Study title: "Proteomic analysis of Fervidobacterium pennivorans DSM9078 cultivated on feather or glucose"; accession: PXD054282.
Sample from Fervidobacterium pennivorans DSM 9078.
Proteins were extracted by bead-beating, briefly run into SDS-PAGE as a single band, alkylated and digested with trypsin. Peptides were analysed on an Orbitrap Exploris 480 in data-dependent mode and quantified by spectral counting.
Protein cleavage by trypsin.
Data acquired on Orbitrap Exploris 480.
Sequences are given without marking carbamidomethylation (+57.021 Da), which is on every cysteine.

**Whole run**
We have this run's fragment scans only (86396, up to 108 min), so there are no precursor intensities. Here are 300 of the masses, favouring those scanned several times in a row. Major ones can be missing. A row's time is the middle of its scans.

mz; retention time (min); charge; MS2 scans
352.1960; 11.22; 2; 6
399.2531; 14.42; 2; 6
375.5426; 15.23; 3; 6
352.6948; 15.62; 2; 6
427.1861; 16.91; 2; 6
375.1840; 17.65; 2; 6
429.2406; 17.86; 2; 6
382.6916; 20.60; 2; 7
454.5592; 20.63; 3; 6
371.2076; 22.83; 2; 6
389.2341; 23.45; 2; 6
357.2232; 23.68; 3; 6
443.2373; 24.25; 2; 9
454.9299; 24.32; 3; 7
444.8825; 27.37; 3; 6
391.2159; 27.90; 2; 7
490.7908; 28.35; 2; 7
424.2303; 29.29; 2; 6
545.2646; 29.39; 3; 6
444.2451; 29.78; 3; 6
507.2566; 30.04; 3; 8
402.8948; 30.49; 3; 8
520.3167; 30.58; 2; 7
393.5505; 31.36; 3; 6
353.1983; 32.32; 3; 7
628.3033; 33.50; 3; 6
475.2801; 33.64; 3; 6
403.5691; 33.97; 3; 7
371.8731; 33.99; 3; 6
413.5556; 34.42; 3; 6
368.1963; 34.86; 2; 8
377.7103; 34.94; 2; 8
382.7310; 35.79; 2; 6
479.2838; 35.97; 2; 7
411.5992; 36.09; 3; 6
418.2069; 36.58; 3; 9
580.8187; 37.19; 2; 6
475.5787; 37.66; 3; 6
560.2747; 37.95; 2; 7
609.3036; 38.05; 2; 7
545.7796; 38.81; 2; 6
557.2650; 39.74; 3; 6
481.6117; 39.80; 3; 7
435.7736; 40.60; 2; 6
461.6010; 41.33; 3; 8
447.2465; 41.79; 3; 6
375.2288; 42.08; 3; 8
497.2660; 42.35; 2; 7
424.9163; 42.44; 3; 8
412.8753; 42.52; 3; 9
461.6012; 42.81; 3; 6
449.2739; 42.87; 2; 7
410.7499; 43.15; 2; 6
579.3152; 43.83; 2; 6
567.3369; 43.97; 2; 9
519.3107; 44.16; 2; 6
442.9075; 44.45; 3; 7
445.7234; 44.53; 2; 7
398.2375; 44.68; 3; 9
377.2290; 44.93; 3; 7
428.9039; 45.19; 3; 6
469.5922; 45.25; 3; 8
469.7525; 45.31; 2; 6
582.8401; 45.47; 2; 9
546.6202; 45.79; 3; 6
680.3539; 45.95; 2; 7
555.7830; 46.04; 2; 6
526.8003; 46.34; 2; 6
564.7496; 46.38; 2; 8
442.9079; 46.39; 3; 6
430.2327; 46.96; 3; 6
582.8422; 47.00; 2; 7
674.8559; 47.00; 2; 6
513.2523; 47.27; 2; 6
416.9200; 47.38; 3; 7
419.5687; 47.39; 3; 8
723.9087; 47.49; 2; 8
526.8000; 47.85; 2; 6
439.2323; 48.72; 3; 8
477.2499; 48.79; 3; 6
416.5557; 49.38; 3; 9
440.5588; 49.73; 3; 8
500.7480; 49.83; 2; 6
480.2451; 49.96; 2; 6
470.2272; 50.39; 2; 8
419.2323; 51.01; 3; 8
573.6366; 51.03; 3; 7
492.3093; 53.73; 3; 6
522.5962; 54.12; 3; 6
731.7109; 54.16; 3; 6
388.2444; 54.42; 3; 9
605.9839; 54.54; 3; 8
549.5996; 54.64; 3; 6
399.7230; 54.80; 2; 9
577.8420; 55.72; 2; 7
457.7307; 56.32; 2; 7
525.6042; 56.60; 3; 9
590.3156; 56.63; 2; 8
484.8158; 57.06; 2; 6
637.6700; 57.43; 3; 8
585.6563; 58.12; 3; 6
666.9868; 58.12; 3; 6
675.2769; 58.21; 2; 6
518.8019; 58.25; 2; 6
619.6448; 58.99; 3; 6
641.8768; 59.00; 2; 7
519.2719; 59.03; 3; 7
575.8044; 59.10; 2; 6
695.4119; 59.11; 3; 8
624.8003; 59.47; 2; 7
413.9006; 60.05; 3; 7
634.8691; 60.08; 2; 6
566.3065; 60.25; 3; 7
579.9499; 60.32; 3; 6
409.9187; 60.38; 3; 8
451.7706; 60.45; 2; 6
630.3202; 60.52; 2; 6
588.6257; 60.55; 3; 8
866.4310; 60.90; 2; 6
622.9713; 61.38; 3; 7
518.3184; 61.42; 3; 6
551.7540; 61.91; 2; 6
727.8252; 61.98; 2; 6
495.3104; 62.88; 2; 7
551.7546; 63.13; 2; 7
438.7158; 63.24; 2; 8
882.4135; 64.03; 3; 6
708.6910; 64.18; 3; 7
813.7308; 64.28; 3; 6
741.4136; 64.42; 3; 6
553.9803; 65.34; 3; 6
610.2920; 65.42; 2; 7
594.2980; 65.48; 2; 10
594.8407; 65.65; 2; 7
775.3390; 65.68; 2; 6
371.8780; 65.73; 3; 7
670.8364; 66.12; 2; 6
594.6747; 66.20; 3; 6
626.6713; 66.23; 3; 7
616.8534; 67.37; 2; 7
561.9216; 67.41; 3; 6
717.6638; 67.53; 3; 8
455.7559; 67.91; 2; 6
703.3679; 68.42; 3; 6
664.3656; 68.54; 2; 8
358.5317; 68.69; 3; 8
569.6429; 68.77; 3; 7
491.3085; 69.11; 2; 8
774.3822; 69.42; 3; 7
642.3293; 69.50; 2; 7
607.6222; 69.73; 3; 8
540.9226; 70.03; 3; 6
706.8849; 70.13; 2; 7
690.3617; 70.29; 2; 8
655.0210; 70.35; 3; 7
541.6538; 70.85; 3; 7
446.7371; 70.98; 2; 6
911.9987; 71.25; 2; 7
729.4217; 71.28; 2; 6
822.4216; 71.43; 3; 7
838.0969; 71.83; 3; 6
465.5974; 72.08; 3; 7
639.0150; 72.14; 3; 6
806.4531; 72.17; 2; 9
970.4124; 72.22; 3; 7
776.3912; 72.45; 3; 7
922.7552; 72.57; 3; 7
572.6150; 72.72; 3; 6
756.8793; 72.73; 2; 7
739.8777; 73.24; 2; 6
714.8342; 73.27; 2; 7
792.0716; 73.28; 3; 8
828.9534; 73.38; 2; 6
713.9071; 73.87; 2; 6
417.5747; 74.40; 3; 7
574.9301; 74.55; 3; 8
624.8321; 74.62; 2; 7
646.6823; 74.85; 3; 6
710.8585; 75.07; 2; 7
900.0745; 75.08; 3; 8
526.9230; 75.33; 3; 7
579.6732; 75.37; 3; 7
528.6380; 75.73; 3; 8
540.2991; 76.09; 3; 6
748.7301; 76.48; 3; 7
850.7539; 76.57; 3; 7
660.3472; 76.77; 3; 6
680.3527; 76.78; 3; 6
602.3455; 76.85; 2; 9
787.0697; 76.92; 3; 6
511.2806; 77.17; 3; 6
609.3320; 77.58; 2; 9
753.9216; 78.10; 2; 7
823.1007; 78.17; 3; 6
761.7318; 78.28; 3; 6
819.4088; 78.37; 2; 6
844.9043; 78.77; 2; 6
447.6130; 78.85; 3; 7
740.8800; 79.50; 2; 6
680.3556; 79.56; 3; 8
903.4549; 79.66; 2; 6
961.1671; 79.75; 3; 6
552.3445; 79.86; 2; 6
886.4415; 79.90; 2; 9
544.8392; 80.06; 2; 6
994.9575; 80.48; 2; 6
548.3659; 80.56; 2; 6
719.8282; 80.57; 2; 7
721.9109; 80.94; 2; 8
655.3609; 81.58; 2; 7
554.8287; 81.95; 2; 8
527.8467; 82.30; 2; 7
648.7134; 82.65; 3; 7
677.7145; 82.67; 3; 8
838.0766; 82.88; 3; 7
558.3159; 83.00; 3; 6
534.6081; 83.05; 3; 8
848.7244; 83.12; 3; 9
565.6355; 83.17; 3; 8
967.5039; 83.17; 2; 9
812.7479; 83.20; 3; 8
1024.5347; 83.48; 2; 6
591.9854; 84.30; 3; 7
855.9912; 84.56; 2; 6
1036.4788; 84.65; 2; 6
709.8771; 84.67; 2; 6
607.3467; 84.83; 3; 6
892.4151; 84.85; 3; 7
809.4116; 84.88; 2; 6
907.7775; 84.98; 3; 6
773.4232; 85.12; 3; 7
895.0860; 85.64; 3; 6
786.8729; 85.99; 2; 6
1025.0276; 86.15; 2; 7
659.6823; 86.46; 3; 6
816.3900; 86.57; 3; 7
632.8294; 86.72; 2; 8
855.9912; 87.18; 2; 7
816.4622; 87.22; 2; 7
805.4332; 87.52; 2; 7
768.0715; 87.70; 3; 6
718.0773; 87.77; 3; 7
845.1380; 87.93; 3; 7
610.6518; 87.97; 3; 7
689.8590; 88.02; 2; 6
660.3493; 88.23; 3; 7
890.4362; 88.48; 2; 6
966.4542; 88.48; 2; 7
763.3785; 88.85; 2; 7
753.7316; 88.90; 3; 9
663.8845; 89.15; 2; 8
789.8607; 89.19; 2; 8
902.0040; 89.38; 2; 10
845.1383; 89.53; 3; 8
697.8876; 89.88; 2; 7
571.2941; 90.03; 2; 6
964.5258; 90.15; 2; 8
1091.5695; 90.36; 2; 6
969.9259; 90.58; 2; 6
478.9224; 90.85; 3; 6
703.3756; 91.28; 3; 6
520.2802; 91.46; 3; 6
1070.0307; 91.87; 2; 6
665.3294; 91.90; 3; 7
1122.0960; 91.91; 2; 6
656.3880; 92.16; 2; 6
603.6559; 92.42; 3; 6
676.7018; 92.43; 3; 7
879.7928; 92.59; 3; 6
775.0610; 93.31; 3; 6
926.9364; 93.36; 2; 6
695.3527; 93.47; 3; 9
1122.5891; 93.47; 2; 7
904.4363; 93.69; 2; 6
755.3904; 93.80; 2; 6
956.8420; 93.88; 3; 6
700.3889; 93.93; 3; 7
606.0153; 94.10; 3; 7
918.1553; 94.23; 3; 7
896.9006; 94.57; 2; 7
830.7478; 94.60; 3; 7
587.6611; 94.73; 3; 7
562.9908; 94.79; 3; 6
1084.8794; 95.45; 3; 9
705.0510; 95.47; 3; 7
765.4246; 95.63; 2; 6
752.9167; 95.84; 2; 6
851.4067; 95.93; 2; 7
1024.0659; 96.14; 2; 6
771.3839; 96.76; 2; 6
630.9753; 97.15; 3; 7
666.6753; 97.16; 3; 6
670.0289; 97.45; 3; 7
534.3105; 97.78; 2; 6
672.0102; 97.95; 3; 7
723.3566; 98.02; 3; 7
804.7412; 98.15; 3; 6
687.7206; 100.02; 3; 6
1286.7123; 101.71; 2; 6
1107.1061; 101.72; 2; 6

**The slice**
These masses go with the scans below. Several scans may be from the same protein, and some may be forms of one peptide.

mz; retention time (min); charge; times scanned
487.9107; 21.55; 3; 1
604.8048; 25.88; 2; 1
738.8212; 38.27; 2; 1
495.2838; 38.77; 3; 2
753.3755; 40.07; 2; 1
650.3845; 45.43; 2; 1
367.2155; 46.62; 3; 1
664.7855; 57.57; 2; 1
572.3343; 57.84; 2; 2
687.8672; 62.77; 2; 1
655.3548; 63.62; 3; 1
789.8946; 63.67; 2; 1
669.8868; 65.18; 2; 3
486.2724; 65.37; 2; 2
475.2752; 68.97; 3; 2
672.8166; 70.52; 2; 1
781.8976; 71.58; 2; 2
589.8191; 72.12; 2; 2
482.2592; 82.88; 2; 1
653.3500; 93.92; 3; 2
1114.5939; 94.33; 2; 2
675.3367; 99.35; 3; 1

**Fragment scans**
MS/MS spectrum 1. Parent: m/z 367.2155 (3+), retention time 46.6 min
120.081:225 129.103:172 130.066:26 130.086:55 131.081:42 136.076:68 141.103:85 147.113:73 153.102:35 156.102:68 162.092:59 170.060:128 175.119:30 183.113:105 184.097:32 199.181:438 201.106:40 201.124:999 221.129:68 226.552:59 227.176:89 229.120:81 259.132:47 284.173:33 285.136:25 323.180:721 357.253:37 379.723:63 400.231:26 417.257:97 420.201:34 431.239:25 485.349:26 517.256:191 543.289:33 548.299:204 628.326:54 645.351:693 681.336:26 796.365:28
Ranking:
1. DLIIPMNRK - 50%
2. DIIIPMNRK - 50%
The I/L forms fit the peaks equally well.
Fragment ions under the best match: y1-H2O 129.103, y1-NH3 130.086, y1 147.113, internal LI-CO 199.181, a2 201.124, internal LI 227.176, b2 229.120, y5^2 323.180, y6^2 379.723, y3-NH3 400.231, y3 417.257, y4 548.299, y5-NH3 628.326, y5 645.351

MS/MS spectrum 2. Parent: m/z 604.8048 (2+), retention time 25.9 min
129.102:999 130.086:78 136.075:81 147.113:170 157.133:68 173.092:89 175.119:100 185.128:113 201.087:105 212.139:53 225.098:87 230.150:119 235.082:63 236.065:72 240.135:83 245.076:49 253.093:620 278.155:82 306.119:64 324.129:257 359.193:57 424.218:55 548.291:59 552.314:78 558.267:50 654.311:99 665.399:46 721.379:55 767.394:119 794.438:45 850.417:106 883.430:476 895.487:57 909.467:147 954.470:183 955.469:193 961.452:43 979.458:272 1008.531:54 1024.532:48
Ranking:
1. TKEEAMQIMK - 99%
Fragment ions: y1-H2O 129.102, y1-NH3 130.086, y1 147.113, b2-H2O 212.139, b2 230.150, y2 278.155, b3 359.193, y6 721.379, y7 850.417, y8-H2O 961.452, y8 979.458

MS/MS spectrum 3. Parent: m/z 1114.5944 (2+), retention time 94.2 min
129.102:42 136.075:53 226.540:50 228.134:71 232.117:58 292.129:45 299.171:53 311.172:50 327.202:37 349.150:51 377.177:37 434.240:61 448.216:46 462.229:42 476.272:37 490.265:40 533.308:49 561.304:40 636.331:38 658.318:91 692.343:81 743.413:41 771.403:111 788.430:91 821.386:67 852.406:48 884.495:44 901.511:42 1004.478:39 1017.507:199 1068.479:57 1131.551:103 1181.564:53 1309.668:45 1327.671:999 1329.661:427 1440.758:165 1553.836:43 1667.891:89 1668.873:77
Ranking:
1. GIGAYVNLIPVNPVETDSEIK - 99%
Fragment ions: y1-H2O 129.102, Imm-Y 136.075, b3 228.134, internal GAY 292.129, b4 299.171, internal PVN 311.172, internal VNL 327.202, a5 434.240, internal AYVN 448.216, b5 462.229, y4 476.272, internal YVNL 490.265, a6 533.308, b6 561.304, internal PVNPVE 636.331, b7-NH3 658.318, y6 692.343, b8-NH3 771.403, b8 788.430, y7 821.386, b9-NH3 884.495, b9 901.511, y9 1017.507, y10 1131.551, y12-H2O 1309.668, y12 1327.671, y13 1440.758, y14 1553.836, y15 1667.891

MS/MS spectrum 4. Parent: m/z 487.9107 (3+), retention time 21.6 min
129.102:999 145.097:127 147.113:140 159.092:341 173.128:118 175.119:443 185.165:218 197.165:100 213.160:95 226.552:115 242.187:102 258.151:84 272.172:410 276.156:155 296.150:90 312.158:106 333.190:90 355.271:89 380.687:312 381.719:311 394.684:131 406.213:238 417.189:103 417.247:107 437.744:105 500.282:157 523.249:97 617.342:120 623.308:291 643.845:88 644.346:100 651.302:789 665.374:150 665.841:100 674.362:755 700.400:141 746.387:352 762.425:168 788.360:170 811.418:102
Ranking:
1. MERPHHWAIER - 99%
Fragment ions: Imm-W 159.092, y1 175.119, b6^2 394.684, y6^2 406.213, b3 417.189, y3 417.247, a5 623.308, b5 651.302, y10^2 665.841, y5 674.362, b6 788.360, y6 811.418

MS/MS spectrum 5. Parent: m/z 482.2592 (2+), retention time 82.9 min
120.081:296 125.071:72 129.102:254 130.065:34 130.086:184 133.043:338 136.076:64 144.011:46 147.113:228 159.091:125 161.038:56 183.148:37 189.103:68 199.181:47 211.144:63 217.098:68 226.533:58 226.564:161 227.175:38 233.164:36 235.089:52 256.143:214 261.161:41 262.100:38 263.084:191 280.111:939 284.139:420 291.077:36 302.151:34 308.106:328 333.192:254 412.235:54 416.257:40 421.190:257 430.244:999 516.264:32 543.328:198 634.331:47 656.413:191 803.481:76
Ranking:
1. CFLLPWK - 99%
Fragment ions: Imm-F 120.081, y1-H2O 129.102, y1-NH3 130.086, a1 133.043, y1 147.113, Imm-W 159.091, internal LP-CO 183.148, internal LL-CO 199.181, internal LP 211.144, internal LL 227.175, internal FL-CO 233.164, internal PW-CO 256.143, internal FL 261.161, a2 280.111, internal PW 284.139, b2 308.106, y2 333.192, y3-H2O 412.235, b3 421.190, y3 430.244, b4-H2O 516.264, y4 543.328, y5 656.413, y6 803.481

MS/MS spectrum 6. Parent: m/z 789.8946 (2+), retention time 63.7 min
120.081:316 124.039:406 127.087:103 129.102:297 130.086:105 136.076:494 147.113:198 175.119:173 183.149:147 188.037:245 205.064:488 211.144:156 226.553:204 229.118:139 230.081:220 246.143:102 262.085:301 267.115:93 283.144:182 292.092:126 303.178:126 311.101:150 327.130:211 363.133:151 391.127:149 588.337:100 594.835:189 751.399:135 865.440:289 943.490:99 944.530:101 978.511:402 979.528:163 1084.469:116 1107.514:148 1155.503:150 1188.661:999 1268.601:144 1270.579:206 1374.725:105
Ranking:
1. GM(+15.99)GEPLLNYNEVVK - 99%
Fragment ions: y1-H2O 129.102, y1-NH3 130.086, Imm-Y 136.076, y1 147.113, internal PL-CO 183.149, b2 205.064, internal PL 211.144, internal EV 229.118, b3 262.085, b4-CH4SO 327.130, a4 363.133, b4 391.127, y5 588.337, y10^2 594.835, y6 751.399, y7 865.440, y10 1188.661, y12 1374.725

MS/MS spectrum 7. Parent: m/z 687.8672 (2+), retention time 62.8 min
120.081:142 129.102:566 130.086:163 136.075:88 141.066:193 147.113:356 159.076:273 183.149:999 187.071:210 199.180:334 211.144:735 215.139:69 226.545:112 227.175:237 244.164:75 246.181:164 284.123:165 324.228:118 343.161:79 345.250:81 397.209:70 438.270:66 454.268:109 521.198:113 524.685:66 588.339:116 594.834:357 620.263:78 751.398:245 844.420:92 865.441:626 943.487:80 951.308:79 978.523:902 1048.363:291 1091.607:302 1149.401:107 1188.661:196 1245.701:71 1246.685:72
Against scan 6, this peptide measures about 204.05 Da lighter. Recurring here: scan 6's y1, y5, y6, y7, y10 and y10^2. Shifted by that mass: that scan's b4 to 187.071 (b2 here).
Ranking:
1. GEPLLNYNEVVK - 99%
Fragment ions: y1-H2O 129.102, y1-NH3 130.086, Imm-Y 136.075, y1 147.113, a2 159.076, internal PL-CO 183.149, b2 187.071, internal LL-CO 199.180, internal PL 211.144, internal LL 227.175, y2 246.181, b3 284.123, internal PLL 324.228, internal NEV 343.161, y3 345.250, b4 397.209, internal PLLN 438.270, internal NYNE 521.198, y5 588.339, y10^2 594.834, y6 751.398, y7 865.441, y8 978.523, y9 1091.607, y10 1188.661

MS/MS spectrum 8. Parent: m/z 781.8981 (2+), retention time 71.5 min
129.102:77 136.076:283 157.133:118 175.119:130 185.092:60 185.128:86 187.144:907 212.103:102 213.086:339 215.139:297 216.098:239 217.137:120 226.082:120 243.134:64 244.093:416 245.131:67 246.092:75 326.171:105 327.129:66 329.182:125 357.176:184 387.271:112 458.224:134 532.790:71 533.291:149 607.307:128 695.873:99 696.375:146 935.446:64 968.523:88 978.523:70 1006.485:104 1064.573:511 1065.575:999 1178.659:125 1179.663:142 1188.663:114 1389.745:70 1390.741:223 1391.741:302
Ranking:
1. GMGEPLLNYNEVVK - 60%
Fragment ions: y1-H2O 129.102, Imm-Y 136.076, b3 246.092, y8 978.523, y10 1188.663

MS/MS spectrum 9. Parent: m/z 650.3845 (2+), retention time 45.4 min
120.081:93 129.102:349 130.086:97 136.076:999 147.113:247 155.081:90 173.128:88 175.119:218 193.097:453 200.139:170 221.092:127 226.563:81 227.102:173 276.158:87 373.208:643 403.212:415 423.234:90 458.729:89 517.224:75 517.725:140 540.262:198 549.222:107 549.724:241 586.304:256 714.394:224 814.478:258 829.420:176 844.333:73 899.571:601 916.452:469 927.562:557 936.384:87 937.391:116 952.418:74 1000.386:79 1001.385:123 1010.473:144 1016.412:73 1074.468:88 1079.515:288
Ranking:
1. RISISTVGIPEK - 90%
Fragment ions: y1-H2O 129.102, y1-NH3 130.086, y1 147.113, y2 276.158, y3 373.208, b8 814.478, a9 899.571, b9 927.562

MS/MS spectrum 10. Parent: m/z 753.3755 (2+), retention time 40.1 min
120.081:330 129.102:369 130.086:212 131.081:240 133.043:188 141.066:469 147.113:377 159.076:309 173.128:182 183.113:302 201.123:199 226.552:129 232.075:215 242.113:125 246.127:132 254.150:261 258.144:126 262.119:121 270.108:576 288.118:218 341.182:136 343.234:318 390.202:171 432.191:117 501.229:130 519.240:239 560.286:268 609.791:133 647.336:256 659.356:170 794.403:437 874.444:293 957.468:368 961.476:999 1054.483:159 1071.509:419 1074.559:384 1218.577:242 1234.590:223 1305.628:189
Ranking:
1. VTACISSQVGCPVK - 99%
Fragment ions: y1-H2O 129.102, y1-NH3 130.086, Imm-C(cam) 133.043, y1 147.113, a2 173.128, b2-H2O 183.113, b2 201.123, internal AC 232.075, b3-H2O 254.150, y3 343.234, b4 432.191, y5 560.286, y6 659.356, y8 874.444, y9 961.476, y10 1074.559, y11 1234.590, y12 1305.628

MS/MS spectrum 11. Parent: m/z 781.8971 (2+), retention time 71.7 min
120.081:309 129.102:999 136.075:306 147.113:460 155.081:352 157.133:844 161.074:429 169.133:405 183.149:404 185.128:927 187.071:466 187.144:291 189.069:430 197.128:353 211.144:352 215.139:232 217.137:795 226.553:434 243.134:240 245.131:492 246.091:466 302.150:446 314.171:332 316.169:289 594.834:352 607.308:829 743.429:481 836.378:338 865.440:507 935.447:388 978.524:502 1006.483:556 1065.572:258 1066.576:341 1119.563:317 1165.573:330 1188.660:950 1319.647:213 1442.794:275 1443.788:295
Compared with scan 6, this peptide measures about 15.99 Da lighter. The peaks in common include that scan's y1, y7, y10 and y10^2. Shifted by that mass: scan 6's b2 to 189.069, b3 to 246.091.
Ranking:
1. GMGEPLLNYNEVVK - 90%
Fragment ions: y1-H2O 129.102, Imm-Y 136.075, y1 147.113, a2 161.074, b2 189.069, b3 246.091, y10^2 594.834, y7 865.440, y8 978.524, y10 1188.660

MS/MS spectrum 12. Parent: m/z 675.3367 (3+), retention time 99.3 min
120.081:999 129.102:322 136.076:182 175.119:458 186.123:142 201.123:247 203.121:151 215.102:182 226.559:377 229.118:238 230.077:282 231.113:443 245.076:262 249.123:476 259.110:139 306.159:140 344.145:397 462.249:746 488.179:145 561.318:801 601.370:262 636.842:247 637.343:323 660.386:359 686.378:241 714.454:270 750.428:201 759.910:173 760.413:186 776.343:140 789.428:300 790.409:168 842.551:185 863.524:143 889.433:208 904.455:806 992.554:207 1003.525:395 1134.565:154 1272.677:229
Ranking:
1. EFNDFVDDAEKLAELLR - 90%
Fragment ions: Imm-F 120.081, y1 175.119, a2 249.123, b2-H2O 259.110, b4-H2O 488.179, y5 601.370, y11^2 636.842, y11^2+i 637.343, y12^2 686.378, y6 714.454, y13^2 759.910, y13^2+i 760.413, y7 842.551, y11 1272.677
Probable second peptide in the scan: VEDVEFGLMVDEVVGVMR [z=3] - b2 229.118, y2 306.159, b3 344.145, y4 462.249, y5 561.318, y6 660.386, b7 776.343, y7 789.428, b8 889.433, y8 904.455, y9 1003.525, y10 1134.565

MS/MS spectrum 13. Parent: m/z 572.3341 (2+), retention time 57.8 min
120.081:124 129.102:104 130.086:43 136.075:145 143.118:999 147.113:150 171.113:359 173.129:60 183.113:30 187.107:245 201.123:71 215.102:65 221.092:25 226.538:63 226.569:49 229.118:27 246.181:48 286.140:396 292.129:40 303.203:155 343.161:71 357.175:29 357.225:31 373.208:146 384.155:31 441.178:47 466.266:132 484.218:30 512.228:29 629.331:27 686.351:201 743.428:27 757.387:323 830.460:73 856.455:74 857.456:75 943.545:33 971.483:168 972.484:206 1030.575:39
Ranking:
1. ISISTVGIPEK - 90%
Fragment ions: y1-H2O 129.102, y1-NH3 130.086, y1 147.113, a2 173.129, b2-H2O 183.113, b2 201.123, y3 373.208, y7 743.428, y8 830.460, y9 943.545, y10 1030.575
Probable second peptide in the scan: GIDVAGYYGVK [z=2] - b2 171.113, y2 246.181, b3 286.140, y3 303.203, y4 466.266, y5 629.331, y6 686.351, y7 757.387, y8 856.455, y9 971.483

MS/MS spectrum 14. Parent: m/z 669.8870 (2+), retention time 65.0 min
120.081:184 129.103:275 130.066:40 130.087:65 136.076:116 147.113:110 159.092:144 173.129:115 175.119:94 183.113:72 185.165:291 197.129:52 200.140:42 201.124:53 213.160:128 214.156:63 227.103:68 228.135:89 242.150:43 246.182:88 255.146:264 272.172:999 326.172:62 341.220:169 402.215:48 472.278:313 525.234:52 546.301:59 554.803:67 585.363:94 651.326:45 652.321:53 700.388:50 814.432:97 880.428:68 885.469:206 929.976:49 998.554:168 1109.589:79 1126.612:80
Ranking:
1. IVQLANDLPEVK - 99%
Fragment ions: y1-H2O 129.103, y1-NH3 130.087, y1 147.113, a2 185.165, b2 213.160, y2 246.182, internal DLP 326.172, b3 341.220, y4 472.278, y10-H2O^2 554.803, y5 585.363, y6 700.388, y7 814.432, y8 885.469, y9 998.554, y10-NH3 1109.589, y10 1126.612

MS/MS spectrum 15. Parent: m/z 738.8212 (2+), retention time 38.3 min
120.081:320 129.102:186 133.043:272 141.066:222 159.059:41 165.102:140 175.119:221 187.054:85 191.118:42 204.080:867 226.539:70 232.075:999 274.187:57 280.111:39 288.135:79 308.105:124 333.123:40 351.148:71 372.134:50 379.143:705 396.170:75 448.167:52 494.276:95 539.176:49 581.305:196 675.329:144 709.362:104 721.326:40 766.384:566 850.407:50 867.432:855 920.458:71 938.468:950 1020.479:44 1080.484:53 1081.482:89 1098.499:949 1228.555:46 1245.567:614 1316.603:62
Ranking:
1. CAFCATGQSGYVR - 99%
Fragment ions: Imm-F 120.081, a1 133.043, y1 175.119, a2 204.080, b2 232.075, y2 274.187, internal FC-CO 280.111, internal FC 308.105, internal CAT 333.123, a3 351.148, b3 379.143, y4 494.276, b4 539.176, y5 581.305, y6 709.362, y7 766.384, y8-NH3 850.407, y8 867.432, y9-H2O 920.458, y9 938.468, y10-H2O 1080.484, y10-NH3 1081.482, y10 1098.499, y11 1245.567, y12 1316.603

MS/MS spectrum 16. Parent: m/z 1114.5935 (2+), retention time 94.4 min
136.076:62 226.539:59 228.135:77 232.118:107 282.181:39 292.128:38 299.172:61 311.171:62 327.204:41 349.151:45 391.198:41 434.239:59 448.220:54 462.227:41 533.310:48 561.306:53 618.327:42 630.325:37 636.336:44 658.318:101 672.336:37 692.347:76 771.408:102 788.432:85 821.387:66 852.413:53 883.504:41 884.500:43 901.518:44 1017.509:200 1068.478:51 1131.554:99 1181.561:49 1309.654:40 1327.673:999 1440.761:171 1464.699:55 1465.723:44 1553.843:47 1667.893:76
Same precursor as scan 3 and at about the same time. Recurring here: that scan's y6, y7, y9, y10, y12, y13, y14 and y15.
Ranking:
1. GIGAYVNLIPVNPVETDSEIK - 99%
Fragment ions: Imm-Y 136.076, b3 228.135, internal GAY 292.128, b4 299.172, internal PVN 311.171, internal VNL 327.204, internal GAYV 391.198, internal AYVN 448.220, a6 533.310, b6 561.306, internal PVNPVE 636.336, b7-NH3 658.318, y6 692.347, b8-NH3 771.408, b8 788.432, y7 821.387, b9-H2O 883.504, b9-H2O+i 884.500, b9 901.518, y9 1017.509, y10 1131.554, y12-H2O 1309.654, y12 1327.673, y13 1440.761, y14 1553.843, y15 1667.893

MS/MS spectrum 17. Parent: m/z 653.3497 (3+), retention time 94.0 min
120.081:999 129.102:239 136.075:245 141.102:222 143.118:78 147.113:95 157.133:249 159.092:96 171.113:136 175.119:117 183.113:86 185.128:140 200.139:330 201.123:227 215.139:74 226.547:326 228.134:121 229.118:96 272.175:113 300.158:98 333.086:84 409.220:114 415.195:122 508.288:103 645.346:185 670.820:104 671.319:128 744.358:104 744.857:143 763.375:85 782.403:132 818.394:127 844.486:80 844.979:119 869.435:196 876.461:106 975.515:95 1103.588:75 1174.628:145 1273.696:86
Ranking:
1. NLSAGEIVAQVIAMEKER - 90%
Fragment ions: y1 175.119, a2 200.139, b2 228.134, y6 763.375, y7 876.461, y9 1103.588, y10 1174.628, y11 1273.696

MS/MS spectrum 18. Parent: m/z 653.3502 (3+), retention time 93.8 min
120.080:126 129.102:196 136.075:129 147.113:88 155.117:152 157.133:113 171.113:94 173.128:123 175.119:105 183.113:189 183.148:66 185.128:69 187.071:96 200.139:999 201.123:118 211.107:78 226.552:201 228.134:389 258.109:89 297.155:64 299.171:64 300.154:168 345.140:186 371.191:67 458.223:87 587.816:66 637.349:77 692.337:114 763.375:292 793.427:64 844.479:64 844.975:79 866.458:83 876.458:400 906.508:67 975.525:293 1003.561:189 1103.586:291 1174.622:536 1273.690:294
Same precursor as scan 17 and at about the same time. Recurring here: scan 17's b2, y1, y6, y7, y9, y10 and y11.
Ranking:
1. NLSAGEIVAQVIAMEKER - 99%
Fragment ions: internal IA-CO 157.133, internal VA 171.113, internal LS-CO 173.128, y1 175.119, internal LS-H2O 183.113, internal IA 185.128, internal GE 187.071, a2 200.139, internal LS 201.123, b2-NH3 211.107, b2 228.134, internal AGE 258.109, b3-H2O 297.155, internal VAQ 299.171, internal GEI 300.154, internal SAGE 345.140, internal AGEI 371.191, y10^2 587.816, y11^2 637.349, y5 692.337, y6 763.375, y7 876.458, y8 975.525, y9 1103.586, y10 1174.622, y11 1273.690

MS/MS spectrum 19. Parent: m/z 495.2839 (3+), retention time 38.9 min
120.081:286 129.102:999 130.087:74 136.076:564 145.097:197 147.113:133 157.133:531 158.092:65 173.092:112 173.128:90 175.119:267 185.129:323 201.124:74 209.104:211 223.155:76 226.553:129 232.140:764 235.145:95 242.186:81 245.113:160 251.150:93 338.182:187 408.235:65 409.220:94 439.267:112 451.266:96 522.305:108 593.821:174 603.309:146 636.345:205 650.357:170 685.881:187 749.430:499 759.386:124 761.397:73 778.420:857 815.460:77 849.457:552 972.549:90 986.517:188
Ranking:
1. LAISLHAPTNYKR - 99%
Fragment ions: Imm-Y 136.076, a2 157.133, y1-NH3 158.092, internal IS-CO 173.128, y1 175.119, b2 185.129, internal IS 201.124, internal HA 209.104, internal LH-CO 223.155, internal LH 251.150, internal SLH 338.182, internal SLHA 409.220, internal ISLH 451.266, y10^2 593.821, y11^2 650.357, y12^2 685.881, y6-NH3 761.397, y6 778.420, y7 849.457, y8 986.517

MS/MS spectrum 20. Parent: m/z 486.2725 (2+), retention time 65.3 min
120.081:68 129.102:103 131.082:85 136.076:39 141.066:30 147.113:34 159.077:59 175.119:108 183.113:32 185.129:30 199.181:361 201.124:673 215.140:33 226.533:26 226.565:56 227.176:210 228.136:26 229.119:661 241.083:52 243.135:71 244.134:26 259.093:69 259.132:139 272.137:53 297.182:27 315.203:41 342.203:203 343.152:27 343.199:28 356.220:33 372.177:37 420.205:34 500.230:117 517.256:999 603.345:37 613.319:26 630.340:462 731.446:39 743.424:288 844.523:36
Ranking:
1. DLIIPMNR - 40%
2. DIIIPMNR - 40%
The I/L forms fit the peaks equally well.
Fragment ions under the best match: y1 175.119, internal LI-CO 199.181, a2 201.124, internal LI 227.176, b2 229.119, y4^2 259.132, y2-NH3 272.137, b3 342.203, y3 420.205, y4-NH3 500.230, y4 517.256, y5-NH3 613.319, y5 630.340, y6 743.424

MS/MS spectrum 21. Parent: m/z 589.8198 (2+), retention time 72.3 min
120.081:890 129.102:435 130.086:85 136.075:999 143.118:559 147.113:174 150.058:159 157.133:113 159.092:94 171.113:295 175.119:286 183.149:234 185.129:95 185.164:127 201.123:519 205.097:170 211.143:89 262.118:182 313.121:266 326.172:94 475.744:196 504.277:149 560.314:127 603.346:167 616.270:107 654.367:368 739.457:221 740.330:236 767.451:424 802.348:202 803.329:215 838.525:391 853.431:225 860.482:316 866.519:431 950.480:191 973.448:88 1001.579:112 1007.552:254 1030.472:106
Ranking:
1. RVNIGNIVYM - 75%
Fragment ions: Imm-Y 136.075, y1 150.058, y2 313.121, b6 654.367, a7 739.457, b7 767.451, a8 838.525, b8 866.519

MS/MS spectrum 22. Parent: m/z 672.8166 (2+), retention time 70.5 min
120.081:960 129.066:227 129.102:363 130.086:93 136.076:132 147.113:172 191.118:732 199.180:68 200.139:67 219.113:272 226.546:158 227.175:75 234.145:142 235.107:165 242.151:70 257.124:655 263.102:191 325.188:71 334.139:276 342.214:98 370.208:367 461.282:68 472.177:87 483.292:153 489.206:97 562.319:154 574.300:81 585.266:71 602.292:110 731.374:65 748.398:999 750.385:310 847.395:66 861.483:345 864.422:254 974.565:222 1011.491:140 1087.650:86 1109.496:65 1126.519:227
Ranking:
1. AFDFNGMTNLSK - 99%
Fragment ions: Imm-F 120.081, y1-H2O 129.102, y1-NH3 130.086, y1 147.113, a2 191.118, b2 219.113, y2 234.145, internal FD-CO 235.107, internal FD 263.102, b3 334.139, y5 562.319, y7 750.385, y8-NH3 847.395, y8 864.422, y9 1011.491, y10-NH3 1109.496, y10 1126.519
Probable second peptide in the scan: GAQIIIPGGNYLK [z=2] - b2 129.066, b3 257.124, b4 370.208, b5 483.292, y7 748.398, y8 861.483, y9 974.565, y10 1087.650

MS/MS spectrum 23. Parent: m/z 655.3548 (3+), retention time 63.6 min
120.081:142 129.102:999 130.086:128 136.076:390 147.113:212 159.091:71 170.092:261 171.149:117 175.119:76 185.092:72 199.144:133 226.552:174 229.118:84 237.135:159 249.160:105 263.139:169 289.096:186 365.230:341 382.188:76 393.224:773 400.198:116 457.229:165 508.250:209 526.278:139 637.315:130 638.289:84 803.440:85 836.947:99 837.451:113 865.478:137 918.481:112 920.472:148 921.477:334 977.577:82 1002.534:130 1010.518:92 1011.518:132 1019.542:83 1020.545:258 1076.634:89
Ranking:
1. KYSVEEIIHAVKEYQK - 90%
Fragment ions: y1-H2O 129.102, y1-NH3 130.086, Imm-Y 136.076, y1 147.113, y14^2 836.947, y14^2+i 837.451, y7 865.478, y15^2 918.481, y8 1002.534

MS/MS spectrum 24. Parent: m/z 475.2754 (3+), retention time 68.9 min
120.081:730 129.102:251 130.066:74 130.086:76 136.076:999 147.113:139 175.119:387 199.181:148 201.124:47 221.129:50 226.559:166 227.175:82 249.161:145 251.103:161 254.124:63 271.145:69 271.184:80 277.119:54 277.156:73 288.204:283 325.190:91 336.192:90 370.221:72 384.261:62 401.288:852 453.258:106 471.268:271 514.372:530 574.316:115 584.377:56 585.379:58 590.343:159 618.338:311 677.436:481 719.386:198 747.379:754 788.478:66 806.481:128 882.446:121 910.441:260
Ranking:
1. NRVTFEYILIR - 99%
Fragment ions: Imm-F 120.081, Imm-Y 136.076, y1 175.119, internal IL-CO 199.181, internal VT 201.124, internal IL 227.175, internal YI-CO 249.161, b2-NH3 254.124, internal FE 277.119, internal YI 277.156, y2 288.204, b3 370.221, y3-NH3 384.261, y3 401.288, b4-H2O 453.258, b4 471.268, y4 514.372, a5 590.343, b5 618.338, y5 677.436, a6 719.386, b6 747.379, y6 806.481, a7 882.446, b7 910.441

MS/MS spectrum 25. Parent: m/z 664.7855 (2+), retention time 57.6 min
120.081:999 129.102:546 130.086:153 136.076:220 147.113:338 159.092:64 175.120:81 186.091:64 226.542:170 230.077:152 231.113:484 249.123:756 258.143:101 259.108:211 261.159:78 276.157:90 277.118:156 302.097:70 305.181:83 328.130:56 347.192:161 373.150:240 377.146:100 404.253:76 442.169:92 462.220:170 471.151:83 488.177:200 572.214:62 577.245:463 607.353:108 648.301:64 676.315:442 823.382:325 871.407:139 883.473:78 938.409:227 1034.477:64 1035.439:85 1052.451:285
Ranking:
1. EFNDFVDDAEK - 99%
Fragment ions: Imm-F 120.081, y1-H2O 129.102, y1-NH3 130.086, y1 147.113, internal ND 230.077, a2 249.123, y2-H2O 258.143, b2-H2O 259.108, y2 276.157, b2 277.118, internal DDA 302.097, y3 347.192, b3-H2O 373.150, internal FND 377.146, y4 462.220, b4-H2O 488.177, y5 577.245, y6 676.315, y7 823.382, y8 938.409, y9 1052.451

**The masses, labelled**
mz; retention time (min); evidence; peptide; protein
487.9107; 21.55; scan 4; MERPHHWAIER; rlmN
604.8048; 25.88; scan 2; TKEEAMQIMK; SUF system FeS assembly protein, NifU family (H9UDZ4)
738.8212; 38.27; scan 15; CAFCATGQSGYVR; rlmN
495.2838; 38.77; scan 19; LAISLHAPTNYKR; rlmN
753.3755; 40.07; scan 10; VTACISSQVGCPVK; rlmN
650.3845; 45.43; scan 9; RISISTVGIPEK; rlmN
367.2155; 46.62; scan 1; DLIIPMNRK (I or L uncertain); rlmN
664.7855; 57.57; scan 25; EFNDFVDDAEK; rlmN
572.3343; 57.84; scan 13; ISISTVGIPEK; rlmN
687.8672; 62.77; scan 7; GEPLLNYNEVVK; rlmN
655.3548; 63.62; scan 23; KYSVEEIIHAVKEYQK; rlmN
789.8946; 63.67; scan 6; GM(+15.99)GEPLLNYNEVVK; rlmN
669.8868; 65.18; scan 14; IVQLANDLPEVK; rlmN
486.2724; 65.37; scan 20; DLIIPMNR (only a guess); rlmN, if the peptide is right
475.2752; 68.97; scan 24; NRVTFEYILIR; rlmN
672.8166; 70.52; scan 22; AFDFNGMTNLSK; rlmN
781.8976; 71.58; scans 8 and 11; GMGEPLLNYNEVVK; rlmN
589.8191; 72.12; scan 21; RVNIGNIVYM (uncertain); rlmN, if the peptide is right
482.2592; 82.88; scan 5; CFLLPWK; SUF system FeS assembly protein, NifU family (H9UDZ4)
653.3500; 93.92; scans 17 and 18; NLSAGEIVAQVIAMEKER; rlmN
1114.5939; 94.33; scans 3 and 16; GIGAYVNLIPVNPVETDSEIK; rlmN
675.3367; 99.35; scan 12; EFNDFVDDAEKLAELLR; rlmN

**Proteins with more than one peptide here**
- Scans 1, 3, 4, 6, 7, 9, 10, 11, 12, 13, 14, 15, 16, 17, 18, 19, 22, 23, 24 and 25: 17 peptides of Probable dual-specificity RNA methyltransferase RlmN (rlmN, H9UEP5). These scans cover residues 39-50, 102-146, 157-170, 187-247 and 251-310 of its 353 residues. Scans 8, 20 and 21 may belong here too.
- Scans 2 and 5: 2 peptides of SUF system FeS assembly protein, NifU family (Ferpe_1679, H9UDZ4). These scans cover residues 77-86 and 120-126 of its 136 residues.